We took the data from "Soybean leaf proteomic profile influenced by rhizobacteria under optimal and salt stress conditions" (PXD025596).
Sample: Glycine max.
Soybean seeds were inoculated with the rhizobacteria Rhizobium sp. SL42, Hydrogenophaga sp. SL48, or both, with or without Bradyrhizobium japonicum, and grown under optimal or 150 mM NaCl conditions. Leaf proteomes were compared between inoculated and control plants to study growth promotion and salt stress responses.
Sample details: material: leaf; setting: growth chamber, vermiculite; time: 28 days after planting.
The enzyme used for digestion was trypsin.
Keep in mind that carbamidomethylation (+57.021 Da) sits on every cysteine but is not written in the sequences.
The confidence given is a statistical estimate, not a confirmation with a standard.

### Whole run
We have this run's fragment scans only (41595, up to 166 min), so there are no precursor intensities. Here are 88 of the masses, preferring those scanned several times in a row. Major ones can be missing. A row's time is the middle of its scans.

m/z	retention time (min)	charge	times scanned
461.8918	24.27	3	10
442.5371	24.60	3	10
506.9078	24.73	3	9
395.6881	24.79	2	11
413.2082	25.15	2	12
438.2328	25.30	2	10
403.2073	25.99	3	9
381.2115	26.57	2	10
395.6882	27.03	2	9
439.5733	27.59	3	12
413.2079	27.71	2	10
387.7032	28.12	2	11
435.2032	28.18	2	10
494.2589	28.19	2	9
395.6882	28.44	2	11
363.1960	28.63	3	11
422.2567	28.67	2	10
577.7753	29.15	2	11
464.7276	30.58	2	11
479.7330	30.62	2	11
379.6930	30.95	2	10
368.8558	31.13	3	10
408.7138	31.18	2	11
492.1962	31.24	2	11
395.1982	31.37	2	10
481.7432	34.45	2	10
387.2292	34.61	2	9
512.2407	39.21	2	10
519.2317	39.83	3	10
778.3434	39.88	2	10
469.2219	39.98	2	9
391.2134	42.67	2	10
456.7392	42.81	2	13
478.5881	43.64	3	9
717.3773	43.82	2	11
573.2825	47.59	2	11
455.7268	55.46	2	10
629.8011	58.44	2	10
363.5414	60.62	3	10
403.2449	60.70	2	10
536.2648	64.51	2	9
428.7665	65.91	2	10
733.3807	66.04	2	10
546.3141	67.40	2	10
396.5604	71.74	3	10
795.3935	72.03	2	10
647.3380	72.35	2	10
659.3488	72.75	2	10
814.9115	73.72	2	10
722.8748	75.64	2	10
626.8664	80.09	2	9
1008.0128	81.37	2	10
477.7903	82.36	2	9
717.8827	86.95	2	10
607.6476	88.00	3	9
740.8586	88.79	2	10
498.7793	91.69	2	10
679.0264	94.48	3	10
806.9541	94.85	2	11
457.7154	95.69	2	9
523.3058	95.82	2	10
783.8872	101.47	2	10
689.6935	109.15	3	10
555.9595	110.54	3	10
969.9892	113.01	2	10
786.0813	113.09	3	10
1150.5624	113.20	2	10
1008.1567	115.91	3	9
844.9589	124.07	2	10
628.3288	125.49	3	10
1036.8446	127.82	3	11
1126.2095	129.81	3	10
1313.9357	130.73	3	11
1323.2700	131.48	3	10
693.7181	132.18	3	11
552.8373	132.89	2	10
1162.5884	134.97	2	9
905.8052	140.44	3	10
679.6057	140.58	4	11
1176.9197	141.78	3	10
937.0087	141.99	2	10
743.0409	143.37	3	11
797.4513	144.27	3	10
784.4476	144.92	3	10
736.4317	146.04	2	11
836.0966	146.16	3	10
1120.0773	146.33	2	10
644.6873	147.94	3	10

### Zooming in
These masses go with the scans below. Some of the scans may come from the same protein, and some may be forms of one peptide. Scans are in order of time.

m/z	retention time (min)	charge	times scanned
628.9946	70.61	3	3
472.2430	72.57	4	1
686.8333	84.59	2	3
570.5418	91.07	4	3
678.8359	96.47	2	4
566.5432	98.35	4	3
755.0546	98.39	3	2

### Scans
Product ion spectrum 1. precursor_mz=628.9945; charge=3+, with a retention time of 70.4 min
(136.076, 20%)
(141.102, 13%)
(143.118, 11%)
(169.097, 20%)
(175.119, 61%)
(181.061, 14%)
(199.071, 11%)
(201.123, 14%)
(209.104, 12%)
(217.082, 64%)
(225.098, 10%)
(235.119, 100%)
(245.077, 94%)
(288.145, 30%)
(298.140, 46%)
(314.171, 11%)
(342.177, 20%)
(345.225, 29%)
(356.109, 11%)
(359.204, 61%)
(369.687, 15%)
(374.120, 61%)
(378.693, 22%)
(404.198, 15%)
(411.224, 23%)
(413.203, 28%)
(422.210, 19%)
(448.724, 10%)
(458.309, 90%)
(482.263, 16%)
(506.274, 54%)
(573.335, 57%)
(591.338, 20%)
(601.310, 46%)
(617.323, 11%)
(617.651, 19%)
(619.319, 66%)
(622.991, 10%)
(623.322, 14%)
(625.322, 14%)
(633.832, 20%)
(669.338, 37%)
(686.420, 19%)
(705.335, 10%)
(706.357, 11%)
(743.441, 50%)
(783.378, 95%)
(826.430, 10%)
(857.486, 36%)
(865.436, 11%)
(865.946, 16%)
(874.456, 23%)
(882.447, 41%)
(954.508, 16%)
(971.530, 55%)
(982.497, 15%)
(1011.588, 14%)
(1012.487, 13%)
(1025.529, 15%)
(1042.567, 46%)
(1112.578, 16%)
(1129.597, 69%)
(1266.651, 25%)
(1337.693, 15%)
Match: HPAELAHSANNGLDIAVR (prob. 0.99)
Protein: a variant or close relative of L-ascorbate peroxidase (apx2, Q76LA6)
Fragment ions: 141.102 = internal-PA-CO, 169.097 = internal-PA, 175.119 = y1, 209.104 = internal-AH, 225.098 = internal-HS, 235.119 = b2, 288.145 = b3-H2O, 298.140 = internal-PAE, 314.171 = internal-AEL, 345.225 = y3, 369.687 = b7-H2O^2, 378.693 = b7^2, 411.224 = internal-PAEL, 413.203 = b8-H2O^2, 422.210 = b8^2, 448.724 = b9-H2O^2, 458.309 = y4, 482.263 = internal-PAELA, 573.335 = y5, 601.310 = b6-H2O, 619.319 = b6, 622.991 = precursor-H2O^3, 623.322 = precursor-NH3^3, 625.322 = y12-NH3^2, 633.832 = y12^2, 686.420 = y6, 705.335 = b14-H2O^2, 743.441 = y7, 857.486 = y8, 865.946 = y17-NH3^2, 874.456 = y17^2, 954.508 = y9-NH3, 971.530 = y9, 1025.529 = y10-NH3, 1042.567 = y10, 1112.578 = y11-NH3, 1129.597 = y11, 1266.651 = y12, 1337.693 = y13
Apparently also in the isolation window: DEEVNYFPSR, 2+, precursor 628.28. Ions: 245.077 = b2, 359.204 = y3, 374.120 = b3, 506.274 = y4, 669.338 = y5, 783.378 = y6, 882.447 = y7

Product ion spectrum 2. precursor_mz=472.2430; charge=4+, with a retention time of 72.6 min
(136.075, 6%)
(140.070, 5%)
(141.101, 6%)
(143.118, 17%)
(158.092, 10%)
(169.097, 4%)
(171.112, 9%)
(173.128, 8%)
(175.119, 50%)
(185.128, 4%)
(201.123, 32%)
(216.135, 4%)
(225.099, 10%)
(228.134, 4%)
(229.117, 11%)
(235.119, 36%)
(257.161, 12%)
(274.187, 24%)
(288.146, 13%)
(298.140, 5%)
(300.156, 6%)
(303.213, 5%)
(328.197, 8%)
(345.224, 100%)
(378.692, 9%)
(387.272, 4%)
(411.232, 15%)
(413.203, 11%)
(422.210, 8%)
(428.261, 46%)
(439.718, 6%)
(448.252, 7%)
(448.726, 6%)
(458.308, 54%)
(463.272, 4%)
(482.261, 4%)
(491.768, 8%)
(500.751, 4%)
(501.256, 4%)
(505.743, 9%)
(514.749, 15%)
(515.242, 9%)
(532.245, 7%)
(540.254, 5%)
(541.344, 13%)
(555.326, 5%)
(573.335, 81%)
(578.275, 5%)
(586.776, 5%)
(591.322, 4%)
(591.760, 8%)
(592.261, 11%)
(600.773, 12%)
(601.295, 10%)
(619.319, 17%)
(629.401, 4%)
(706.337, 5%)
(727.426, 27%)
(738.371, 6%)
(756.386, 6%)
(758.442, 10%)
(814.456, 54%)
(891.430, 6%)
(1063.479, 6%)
Relative to scan 1, this peptide measures about 0.98 Da heavier. Shared peaks include that scan's b2, b6, b7^2, b8^2, y1, y3, y4 and y5.
Match: HPAELAHSANN[Deamidated]GLDIAVR (prob. 0.85); HPAELAHSAN[Deamidated]NGLDIAVR (prob. 0.10)
Positional isomers that this scan does not fully resolve.
Protein: a variant or close relative of L-ascorbate peroxidase (apx2, Q76LA6)
Fragment ions (first sequence): 141.101 = internal-PA-CO, 143.118 = internal-GL-CO, 158.092 = y1-NH3, 169.097 = internal-PA, 171.112 = internal-GL, 175.119 = y1, 185.128 = internal-LA, 201.123 = internal-LD-CO, 225.099 = internal-HS, 229.117 = internal-LD, 235.119 = b2, 257.161 = y2-NH3, 274.187 = y2, 288.146 = b3-H2O, 298.140 = internal-PAE, 300.156 = internal-DIA, 328.197 = y3-NH3, 345.224 = y3, 378.692 = b7^2, 413.203 = b8-H2O^2, 422.210 = b8^2, 448.726 = b9-H2O^2, 458.308 = y4, 482.261 = internal-PAELA, 505.743 = b10-H2O^2, 514.749 = b10^2, 555.326 = y5-H2O, 573.335 = y5, 591.322 = a6, 592.261 = b12-NH3^2, 600.773 = b12^2, 619.319 = b6, 738.371 = b7-H2O

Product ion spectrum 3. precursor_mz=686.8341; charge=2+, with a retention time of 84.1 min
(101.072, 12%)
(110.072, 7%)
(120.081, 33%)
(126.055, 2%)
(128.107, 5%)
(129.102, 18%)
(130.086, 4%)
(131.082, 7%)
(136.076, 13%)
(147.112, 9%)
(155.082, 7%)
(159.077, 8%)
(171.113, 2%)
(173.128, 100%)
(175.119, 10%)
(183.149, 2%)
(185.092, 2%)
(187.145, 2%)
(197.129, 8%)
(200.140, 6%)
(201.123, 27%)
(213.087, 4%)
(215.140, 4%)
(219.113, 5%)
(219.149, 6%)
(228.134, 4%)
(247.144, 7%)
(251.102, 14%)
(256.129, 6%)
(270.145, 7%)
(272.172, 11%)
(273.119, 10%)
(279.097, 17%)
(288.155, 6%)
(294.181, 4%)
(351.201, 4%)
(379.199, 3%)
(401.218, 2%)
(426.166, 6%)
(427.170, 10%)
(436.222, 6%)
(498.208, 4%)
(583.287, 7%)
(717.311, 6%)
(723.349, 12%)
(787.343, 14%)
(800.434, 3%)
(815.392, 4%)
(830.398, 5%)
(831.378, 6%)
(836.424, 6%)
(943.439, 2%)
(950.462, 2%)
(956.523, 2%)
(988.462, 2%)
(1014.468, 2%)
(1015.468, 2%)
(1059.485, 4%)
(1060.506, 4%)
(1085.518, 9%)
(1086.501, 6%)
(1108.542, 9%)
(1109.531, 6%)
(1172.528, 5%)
Match: TVSANIGM[Oxidation]FGTMK (prob. 0.99)
Protein: ATP synthase subunit b, chloroplastic (atpF, Q2PMS9)
Fragment ions: 120.081 = imm F, 129.102 = y1-H2O, 130.086 = y1-NH3, 131.082 = internal-SA-CO, 147.112 = y1, 159.077 = internal-SA, 171.113 = internal-IG, 173.128 = a2, 200.140 = internal-NI-CO, 201.123 = b2, 228.134 = internal-NI, 270.145 = b3-H2O, 273.119 = internal-SAN, 288.155 = b3, 379.199 = y3, 436.222 = y4, 583.287 = y5, 723.349 = y7-CH4SO, 787.343 = y7, 1014.468 = y9, 1015.468 = y9 M+1, 1085.518 = y10, 1108.542 = y11-CH4SO, 1172.528 = y11

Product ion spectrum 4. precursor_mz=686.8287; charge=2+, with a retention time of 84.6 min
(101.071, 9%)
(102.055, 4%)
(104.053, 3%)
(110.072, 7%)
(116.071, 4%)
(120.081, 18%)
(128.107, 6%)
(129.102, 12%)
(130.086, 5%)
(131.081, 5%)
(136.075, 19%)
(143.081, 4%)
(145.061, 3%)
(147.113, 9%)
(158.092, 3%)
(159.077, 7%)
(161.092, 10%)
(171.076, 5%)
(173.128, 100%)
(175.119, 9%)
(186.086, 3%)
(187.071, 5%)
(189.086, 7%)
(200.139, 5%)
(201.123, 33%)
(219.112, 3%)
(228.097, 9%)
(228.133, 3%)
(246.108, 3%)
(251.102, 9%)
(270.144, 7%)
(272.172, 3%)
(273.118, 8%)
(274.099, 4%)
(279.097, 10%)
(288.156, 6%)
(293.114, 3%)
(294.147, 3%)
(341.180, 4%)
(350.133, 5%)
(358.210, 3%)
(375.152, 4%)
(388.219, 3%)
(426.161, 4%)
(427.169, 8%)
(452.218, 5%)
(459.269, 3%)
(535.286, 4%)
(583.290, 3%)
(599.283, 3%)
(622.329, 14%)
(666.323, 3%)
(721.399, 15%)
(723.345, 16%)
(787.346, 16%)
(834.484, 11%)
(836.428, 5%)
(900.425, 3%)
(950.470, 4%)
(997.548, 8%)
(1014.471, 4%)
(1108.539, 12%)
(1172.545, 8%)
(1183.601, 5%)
The same precursor as scan 3 and at about the same time. A modification may sit on another residue here, which would move the fragments between the two sites. The peaks in common include scan 3's b2, b3, y1, y7, y9 and y11.
Match: TVSANIGMFGTM[Oxidation]K (prob. 0.90)
Protein: ATP synthase subunit b, chloroplastic (atpF, Q2PMS9)
Fragment ions: 104.053 = imm M, 120.081 = imm F, 129.102 = y1-H2O, 130.086 = y1-NH3, 131.081 = internal-SA-CO, 147.113 = y1, 158.092 = internal-AN-CO, 159.077 = internal-SA, 173.128 = a2, 186.086 = internal-AN, 200.139 = internal-NI-CO, 201.123 = b2, 228.133 = internal-NI, 270.144 = b3-H2O, 273.118 = internal-SAN, 288.156 = b3, 294.147 = y2, 341.180 = b4-H2O, 388.219 = y4-CH4SO, 452.218 = y4, 535.286 = y5-CH4SO, 599.283 = y5, 666.323 = y6-CH4SO, 723.345 = y7-CH4SO, 787.346 = y7, 836.428 = y8-CH4SO, 900.425 = y8, 950.470 = y9-CH4SO, 1014.471 = y9, 1108.539 = y11-CH4SO, 1172.545 = y11

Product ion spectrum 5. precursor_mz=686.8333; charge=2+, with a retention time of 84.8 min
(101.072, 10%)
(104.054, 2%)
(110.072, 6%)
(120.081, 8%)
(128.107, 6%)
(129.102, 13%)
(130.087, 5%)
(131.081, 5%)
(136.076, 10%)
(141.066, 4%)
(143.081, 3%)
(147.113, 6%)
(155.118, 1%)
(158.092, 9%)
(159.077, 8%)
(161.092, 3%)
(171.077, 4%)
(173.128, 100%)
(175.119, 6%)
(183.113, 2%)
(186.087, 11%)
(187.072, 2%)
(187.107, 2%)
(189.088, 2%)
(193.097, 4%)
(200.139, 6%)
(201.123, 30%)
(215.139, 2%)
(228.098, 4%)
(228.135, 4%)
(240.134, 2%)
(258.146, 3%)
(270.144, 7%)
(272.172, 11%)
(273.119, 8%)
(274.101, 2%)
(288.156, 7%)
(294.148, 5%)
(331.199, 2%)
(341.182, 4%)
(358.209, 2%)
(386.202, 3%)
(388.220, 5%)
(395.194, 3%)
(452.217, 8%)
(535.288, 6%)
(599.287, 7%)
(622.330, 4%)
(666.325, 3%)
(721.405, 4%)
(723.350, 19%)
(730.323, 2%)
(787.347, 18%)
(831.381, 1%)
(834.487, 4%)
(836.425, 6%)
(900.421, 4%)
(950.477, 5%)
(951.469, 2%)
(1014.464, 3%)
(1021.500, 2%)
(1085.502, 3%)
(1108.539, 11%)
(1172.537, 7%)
The same precursor as scan 3. A modification may sit on another residue here, which would move the fragments between the two sites. The peaks in common include scan 3's b2, b3, y1, y7, y9, y10 and y11.
Match: TVSANIGMFGTM[Oxidation]K (prob. 0.99)
Protein: ATP synthase subunit b, chloroplastic (atpF, Q2PMS9)
Fragment ions: 104.054 = imm M, 120.081 = imm F, 129.102 = y1-H2O, 130.087 = y1-NH3, 131.081 = internal-SA-CO, 141.066 = internal-SA-H2O, 147.113 = y1, 158.092 = internal-AN-CO, 159.077 = internal-SA, 173.128 = a2, 183.113 = b2-H2O, 186.087 = internal-AN, 187.107 = internal-VS, 200.139 = internal-NI-CO, 201.123 = b2, 228.135 = internal-NI, 240.134 = internal-VSA-H2O, 258.146 = internal-VSA, 270.144 = b3-H2O, 273.119 = internal-SAN, 288.156 = b3, 294.148 = y2, 331.199 = y3-CH4SO, 341.182 = b4-H2O, 386.202 = internal-SANI, 388.220 = y4-CH4SO, 395.194 = y3, 452.217 = y4, 535.288 = y5-CH4SO, 599.287 = y5, 666.325 = y6-CH4SO, 723.350 = y7-CH4SO, 730.323 = y6, 787.347 = y7, 900.421 = y8, 950.477 = y9-CH4SO, 1014.464 = y9, 1085.502 = y10, 1108.539 = y11-CH4SO, 1172.537 = y11

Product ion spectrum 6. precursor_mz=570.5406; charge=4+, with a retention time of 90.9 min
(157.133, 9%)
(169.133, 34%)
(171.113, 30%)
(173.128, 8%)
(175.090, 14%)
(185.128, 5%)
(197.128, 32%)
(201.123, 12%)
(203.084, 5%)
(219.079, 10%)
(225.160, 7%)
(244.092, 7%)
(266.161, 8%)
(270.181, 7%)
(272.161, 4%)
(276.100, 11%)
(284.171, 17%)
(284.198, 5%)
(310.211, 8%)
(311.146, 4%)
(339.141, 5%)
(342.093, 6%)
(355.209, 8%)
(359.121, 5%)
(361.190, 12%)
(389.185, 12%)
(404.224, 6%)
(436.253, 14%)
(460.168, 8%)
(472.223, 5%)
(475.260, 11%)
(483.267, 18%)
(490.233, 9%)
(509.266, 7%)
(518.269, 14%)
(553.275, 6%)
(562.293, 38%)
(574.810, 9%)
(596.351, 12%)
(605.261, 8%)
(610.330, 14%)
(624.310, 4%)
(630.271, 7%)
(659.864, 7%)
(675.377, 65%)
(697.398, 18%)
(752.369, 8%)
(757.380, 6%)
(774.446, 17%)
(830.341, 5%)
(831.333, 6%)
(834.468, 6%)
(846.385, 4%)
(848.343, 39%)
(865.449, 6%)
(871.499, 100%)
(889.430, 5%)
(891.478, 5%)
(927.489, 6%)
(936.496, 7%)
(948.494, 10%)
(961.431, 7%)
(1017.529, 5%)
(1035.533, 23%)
Match: AM[Oxidation]GLTDQDIVALSGGHTIGAAHK (prob. 0.99)
Protein: a variant or close relative of L-ascorbate peroxidase (apx2, Q76LA6)
Fragment ions: 219.079 = b2, 266.161 = y2-H2O, 272.161 = internal-GLT, 276.100 = b3, 284.171 = y2, 284.198 = internal-IVA, 339.141 = internal-SGGH, 355.209 = y3, 359.121 = internal-DQD, 361.190 = a4, 389.185 = b4, 460.168 = internal-TDQD, 472.223 = b5-H2O, 483.267 = y5, 490.233 = b5, 509.266 = y11-H2O^2, 518.269 = y11^2, 574.810 = y12^2, 596.351 = y6, 605.261 = b6, 610.330 = y13^2, 659.864 = y14^2, 697.398 = y7, 830.341 = b8-H2O, 848.343 = b8, 891.478 = y9, 948.494 = y10, 961.431 = b9, 1017.529 = y11-H2O, 1035.533 = y11

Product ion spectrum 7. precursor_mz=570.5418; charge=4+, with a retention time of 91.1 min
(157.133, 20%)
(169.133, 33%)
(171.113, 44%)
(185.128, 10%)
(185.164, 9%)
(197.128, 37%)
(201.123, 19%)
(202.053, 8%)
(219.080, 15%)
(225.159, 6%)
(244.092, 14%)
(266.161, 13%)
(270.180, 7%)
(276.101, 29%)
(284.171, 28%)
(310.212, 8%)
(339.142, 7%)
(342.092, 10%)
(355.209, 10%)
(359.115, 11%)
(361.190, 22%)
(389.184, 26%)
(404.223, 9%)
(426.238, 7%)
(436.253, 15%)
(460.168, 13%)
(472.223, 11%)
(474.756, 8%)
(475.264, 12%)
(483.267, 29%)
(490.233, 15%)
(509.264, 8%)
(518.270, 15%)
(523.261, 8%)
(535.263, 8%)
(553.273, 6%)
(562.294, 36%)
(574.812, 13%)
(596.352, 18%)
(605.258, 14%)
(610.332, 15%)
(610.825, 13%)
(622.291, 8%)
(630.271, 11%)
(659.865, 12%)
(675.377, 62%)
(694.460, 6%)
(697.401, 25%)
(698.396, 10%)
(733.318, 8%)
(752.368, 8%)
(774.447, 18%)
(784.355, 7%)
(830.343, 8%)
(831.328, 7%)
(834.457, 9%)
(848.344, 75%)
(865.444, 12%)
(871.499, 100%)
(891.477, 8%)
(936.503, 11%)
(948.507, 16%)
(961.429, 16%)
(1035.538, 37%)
Same precursor as scan 6 and at about the same time. The peaks in common include that scan's y7, y9, y10, y11, y11^2, y12^2, y13^2 and y14^2.
Match: AM[Oxidation]GLTDQDIVALSGGHTIGAAHK (prob. 0.99)
Protein: a variant or close relative of L-ascorbate peroxidase (apx2, Q76LA6)
Fragment ions: 157.133 = internal-AL-CO, 171.113 = internal-GL, 185.128 = internal-AL, 201.123 = internal-LS, 219.080 = b2, 244.092 = internal-DQ, 266.161 = y2-H2O, 276.101 = b3, 284.171 = y2, 339.142 = internal-SGGH, 355.209 = y3, 361.190 = a4, 389.184 = b4, 460.168 = internal-TDQD, 472.223 = b5-H2O, 474.756 = y10^2, 483.267 = y5, 490.233 = b5, 509.264 = y11-H2O^2, 518.270 = y11^2, 574.812 = y12^2, 596.352 = y6, 605.258 = b6, 610.332 = y13^2, 659.865 = y14^2, 697.401 = y7, 733.318 = b7, 834.457 = y8, 848.344 = b8, 891.477 = y9, 948.507 = y10, 961.429 = b9, 1035.538 = y11

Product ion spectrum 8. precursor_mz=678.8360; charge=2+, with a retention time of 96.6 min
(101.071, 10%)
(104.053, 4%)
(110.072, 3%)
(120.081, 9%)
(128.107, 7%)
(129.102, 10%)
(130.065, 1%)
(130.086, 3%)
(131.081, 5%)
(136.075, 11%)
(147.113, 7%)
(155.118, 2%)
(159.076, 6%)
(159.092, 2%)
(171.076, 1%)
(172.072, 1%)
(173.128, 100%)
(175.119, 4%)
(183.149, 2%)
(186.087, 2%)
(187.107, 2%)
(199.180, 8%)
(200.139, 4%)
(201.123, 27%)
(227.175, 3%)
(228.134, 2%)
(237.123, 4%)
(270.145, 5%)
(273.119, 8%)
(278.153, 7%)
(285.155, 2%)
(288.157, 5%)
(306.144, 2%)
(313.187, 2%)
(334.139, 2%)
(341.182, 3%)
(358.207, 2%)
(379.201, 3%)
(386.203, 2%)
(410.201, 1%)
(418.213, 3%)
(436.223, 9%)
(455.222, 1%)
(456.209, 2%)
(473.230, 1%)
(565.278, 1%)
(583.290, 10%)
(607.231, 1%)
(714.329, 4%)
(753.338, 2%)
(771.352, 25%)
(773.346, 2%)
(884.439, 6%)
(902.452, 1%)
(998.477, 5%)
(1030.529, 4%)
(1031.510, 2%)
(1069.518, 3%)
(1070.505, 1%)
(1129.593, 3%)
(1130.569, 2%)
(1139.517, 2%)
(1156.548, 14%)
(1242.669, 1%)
Relative to scan 4, this peptide measures about 15.99 Da lighter. Shared peaks include scan 4's b2, b3 and y1. Moved by the same mass: scan 4's y4 to 436.223, y5 to 583.290, y7 to 771.352, y8 to 884.439, y9 to 998.477.
Match: TVSANIGMFGTMK (prob. 0.99)
Protein: ATP synthase subunit b, chloroplastic (atpF, Q2PMS9)
Fragment ions: 104.053 = imm M, 120.081 = imm F, 129.102 = y1-H2O, 130.086 = y1-NH3, 131.081 = internal-SA-CO, 147.113 = y1, 159.076 = internal-SA, 173.128 = a2, 186.087 = internal-AN, 187.107 = internal-VS, 200.139 = internal-NI-CO, 201.123 = b2, 228.134 = internal-NI, 270.145 = b3-H2O, 273.119 = internal-SAN, 278.153 = y2, 285.155 = internal-NIG, 288.157 = b3, 306.144 = internal-FGT, 341.182 = b4-H2O, 379.201 = y3, 386.203 = internal-SANI, 418.213 = y4-H2O, 436.223 = y4, 455.222 = b5-H2O, 456.209 = b5-NH3, 473.230 = b5, 565.278 = y5-H2O, 583.290 = y5, 714.329 = y6, 753.338 = y7-H2O, 771.352 = y7, 884.439 = y8, 998.477 = y9, 1069.518 = y10, 1139.517 = y11-NH3, 1156.548 = y11

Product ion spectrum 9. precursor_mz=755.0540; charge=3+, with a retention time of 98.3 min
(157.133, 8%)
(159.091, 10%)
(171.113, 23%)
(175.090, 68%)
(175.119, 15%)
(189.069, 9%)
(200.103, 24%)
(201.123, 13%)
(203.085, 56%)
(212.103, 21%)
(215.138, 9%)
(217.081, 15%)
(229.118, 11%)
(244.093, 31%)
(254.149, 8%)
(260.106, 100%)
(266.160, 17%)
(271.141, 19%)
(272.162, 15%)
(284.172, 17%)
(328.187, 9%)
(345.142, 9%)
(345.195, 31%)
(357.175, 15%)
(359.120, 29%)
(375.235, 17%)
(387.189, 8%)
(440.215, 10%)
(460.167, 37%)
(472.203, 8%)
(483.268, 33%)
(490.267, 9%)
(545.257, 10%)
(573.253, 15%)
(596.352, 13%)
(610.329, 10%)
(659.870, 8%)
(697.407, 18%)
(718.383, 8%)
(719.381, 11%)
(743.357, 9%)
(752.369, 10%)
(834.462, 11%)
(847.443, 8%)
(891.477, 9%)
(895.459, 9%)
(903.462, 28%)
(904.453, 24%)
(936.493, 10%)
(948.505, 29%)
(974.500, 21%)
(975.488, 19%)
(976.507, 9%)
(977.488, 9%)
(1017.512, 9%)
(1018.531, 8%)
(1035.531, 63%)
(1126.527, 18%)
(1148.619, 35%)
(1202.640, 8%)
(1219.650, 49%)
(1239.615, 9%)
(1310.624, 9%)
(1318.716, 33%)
Against scan 6, this peptide measures about 15.99 Da lighter. Shared peaks include that scan's y5, y6, y7, y9, y10, y11, y13^2 and y14^2. Shifted by that mass: scan 6's b2 to 203.085, b3 to 260.106.
Match: AMGLTDQDIVALSGGHTIGAAHK (prob. 0.99)
Protein: a variant or close relative of L-ascorbate peroxidase (apx2, Q76LA6)
Fragment ions: 171.113 = internal-GL, 175.090 = a2, 189.069 = internal-MG, 200.103 = internal-GAA, 201.123 = internal-LS, 203.085 = b2, 215.138 = internal-LT, 217.081 = internal-TD, 229.118 = internal-DI, 244.093 = internal-DQ, 254.149 = internal-GLT-H2O, 260.106 = b3, 266.160 = y2-H2O, 272.162 = internal-GLT, 284.172 = y2, 328.187 = internal-DIV, 345.142 = internal-TDQ, 357.175 = internal-QDI, 359.120 = internal-DQD, 387.189 = internal-GLTD, 460.167 = internal-TDQD, 472.203 = internal-DQDI, 483.268 = y5, 596.352 = y6, 610.329 = y13^2, 659.870 = y14^2, 697.407 = y7, 834.462 = y8, 891.477 = y9, 895.459 = y18^2, 948.505 = y10, 1017.512 = y11-H2O, 1035.531 = y11, 1148.619 = y12, 1202.640 = y13-NH3, 1219.650 = y13, 1318.716 = y14

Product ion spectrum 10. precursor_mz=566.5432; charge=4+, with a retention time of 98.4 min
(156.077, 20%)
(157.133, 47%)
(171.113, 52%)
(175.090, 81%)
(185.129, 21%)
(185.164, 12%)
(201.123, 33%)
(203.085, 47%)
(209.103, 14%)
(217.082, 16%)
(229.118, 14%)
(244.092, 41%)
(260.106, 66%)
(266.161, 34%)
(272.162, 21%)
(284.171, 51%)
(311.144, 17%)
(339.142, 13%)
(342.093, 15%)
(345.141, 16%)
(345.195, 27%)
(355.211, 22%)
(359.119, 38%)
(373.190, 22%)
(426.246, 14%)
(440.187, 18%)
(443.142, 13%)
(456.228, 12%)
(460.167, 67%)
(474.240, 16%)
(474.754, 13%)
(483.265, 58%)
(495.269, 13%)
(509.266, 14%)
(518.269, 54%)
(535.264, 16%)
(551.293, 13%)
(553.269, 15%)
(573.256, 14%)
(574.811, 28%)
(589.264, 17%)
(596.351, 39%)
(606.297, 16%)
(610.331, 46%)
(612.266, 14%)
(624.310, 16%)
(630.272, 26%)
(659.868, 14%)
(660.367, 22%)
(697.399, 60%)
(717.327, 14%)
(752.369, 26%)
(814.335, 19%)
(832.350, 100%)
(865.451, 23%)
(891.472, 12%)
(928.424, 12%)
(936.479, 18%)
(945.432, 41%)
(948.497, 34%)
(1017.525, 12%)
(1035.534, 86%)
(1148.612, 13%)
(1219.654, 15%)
The same neutral mass as scan 9, in a different charge state and at about the same time. Recurring here: that scan's y7, y9, y10, y11, y12, y13, y13^2 and y14^2.
Match: AMGLTDQDIVALSGGHTIGAAHK (prob. 0.99)
Protein: a variant or close relative of L-ascorbate peroxidase (apx2, Q76LA6)
Fragment ions: 157.133 = internal-AL-CO, 171.113 = internal-GL, 175.090 = a2, 185.129 = internal-AL, 201.123 = internal-LS, 203.085 = b2, 209.103 = internal-AH, 217.082 = internal-TD, 229.118 = internal-DI, 244.092 = internal-DQ, 260.106 = b3, 266.161 = y2-H2O, 272.162 = internal-GLT, 284.171 = y2, 339.142 = internal-SGGH, 345.141 = internal-TDQ, 345.195 = a4, 355.211 = y3, 359.119 = internal-DQD, 373.190 = b4, 426.246 = y4, 456.228 = b5-H2O, 460.167 = internal-TDQD, 474.240 = b5, 474.754 = y10^2, 483.265 = y5, 509.266 = y11-H2O^2, 518.269 = y11^2, 574.811 = y12^2, 589.264 = b6, 596.351 = y6, 610.331 = y13^2, 659.868 = y14^2, 660.367 = y14^2 M+1, 697.399 = y7, 717.327 = b7, 814.335 = b8-H2O, 832.350 = b8, 891.472 = y9, 945.432 = b9, 948.497 = y10, 1017.525 = y11-H2O, 1035.534 = y11, 1148.612 = y12, 1219.654 = y13

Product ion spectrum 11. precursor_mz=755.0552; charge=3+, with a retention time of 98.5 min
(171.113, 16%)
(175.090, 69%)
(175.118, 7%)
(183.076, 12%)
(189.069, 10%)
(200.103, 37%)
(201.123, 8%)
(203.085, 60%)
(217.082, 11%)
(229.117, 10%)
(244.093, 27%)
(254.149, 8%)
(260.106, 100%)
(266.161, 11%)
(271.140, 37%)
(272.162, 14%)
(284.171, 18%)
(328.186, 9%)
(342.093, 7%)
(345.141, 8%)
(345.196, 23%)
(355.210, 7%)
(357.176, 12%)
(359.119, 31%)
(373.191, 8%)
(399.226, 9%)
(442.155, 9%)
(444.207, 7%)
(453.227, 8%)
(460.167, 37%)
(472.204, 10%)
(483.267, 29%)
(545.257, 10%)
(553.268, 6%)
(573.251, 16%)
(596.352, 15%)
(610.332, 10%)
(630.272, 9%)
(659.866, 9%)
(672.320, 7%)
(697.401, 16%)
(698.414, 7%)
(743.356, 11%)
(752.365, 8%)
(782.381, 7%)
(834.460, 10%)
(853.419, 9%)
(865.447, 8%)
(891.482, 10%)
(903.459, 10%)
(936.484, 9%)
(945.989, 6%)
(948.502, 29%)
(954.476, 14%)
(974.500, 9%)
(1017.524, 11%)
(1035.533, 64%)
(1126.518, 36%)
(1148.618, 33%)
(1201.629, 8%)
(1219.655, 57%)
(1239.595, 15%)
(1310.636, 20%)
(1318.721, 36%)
The same neutral mass as scan 10, in a different charge state and at about the same time. The peaks in common include that scan's y7, y9, y10, y11, y12, y13, y13^2 and y14^2.
Match: AMGLTDQDIVALSGGHTIGAAHK (prob. 0.99)
Protein: a variant or close relative of L-ascorbate peroxidase (apx2, Q76LA6)
Fragment ions: 171.113 = internal-GL, 175.090 = a2, 189.069 = internal-MG, 200.103 = internal-GAA, 201.123 = internal-LS, 203.085 = b2, 217.082 = internal-TD, 229.117 = internal-DI, 244.093 = internal-DQ, 254.149 = internal-GLT-H2O, 260.106 = b3, 266.161 = y2-H2O, 272.162 = internal-GLT, 284.171 = y2, 328.186 = internal-DIV, 345.141 = internal-TDQ, 345.196 = a4, 355.210 = y3, 357.176 = internal-QDI, 359.119 = internal-DQD, 373.191 = b4, 399.226 = internal-DIVA, 460.167 = internal-TDQD, 472.204 = internal-DQDI, 483.267 = y5, 596.352 = y6, 610.332 = y13^2, 659.866 = y14^2, 697.401 = y7, 834.460 = y8, 891.482 = y9, 945.989 = y19^2, 948.502 = y10, 1017.524 = y11-H2O, 1035.533 = y11, 1148.618 = y12, 1219.655 = y13, 1318.721 = y14

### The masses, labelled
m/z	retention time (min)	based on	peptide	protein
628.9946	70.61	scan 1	HPAELAHSANNGLDIAVR	a variant or close relative of apx2
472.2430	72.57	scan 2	HPAELAHSANN[Deamidated]GLDIAVR (site uncertain)	a variant or close relative of apx2
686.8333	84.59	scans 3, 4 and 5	TVSANIGMFGTM[Oxidation]K	atpF
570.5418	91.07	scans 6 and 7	AM[Oxidation]GLTDQDIVALSGGHTIGAAHK	a variant or close relative of apx2
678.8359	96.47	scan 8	TVSANIGMFGTMK	atpF
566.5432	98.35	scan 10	AMGLTDQDIVALSGGHTIGAAHK	a variant or close relative of apx2
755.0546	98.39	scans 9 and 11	AMGLTDQDIVALSGGHTIGAAHK	a variant or close relative of apx2

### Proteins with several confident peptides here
- Scans 1, 2, 6, 7, 9, 10 and 11: 2 peptides of L-ascorbate peroxidase (apx2, Q76LA6) or of its close relatives.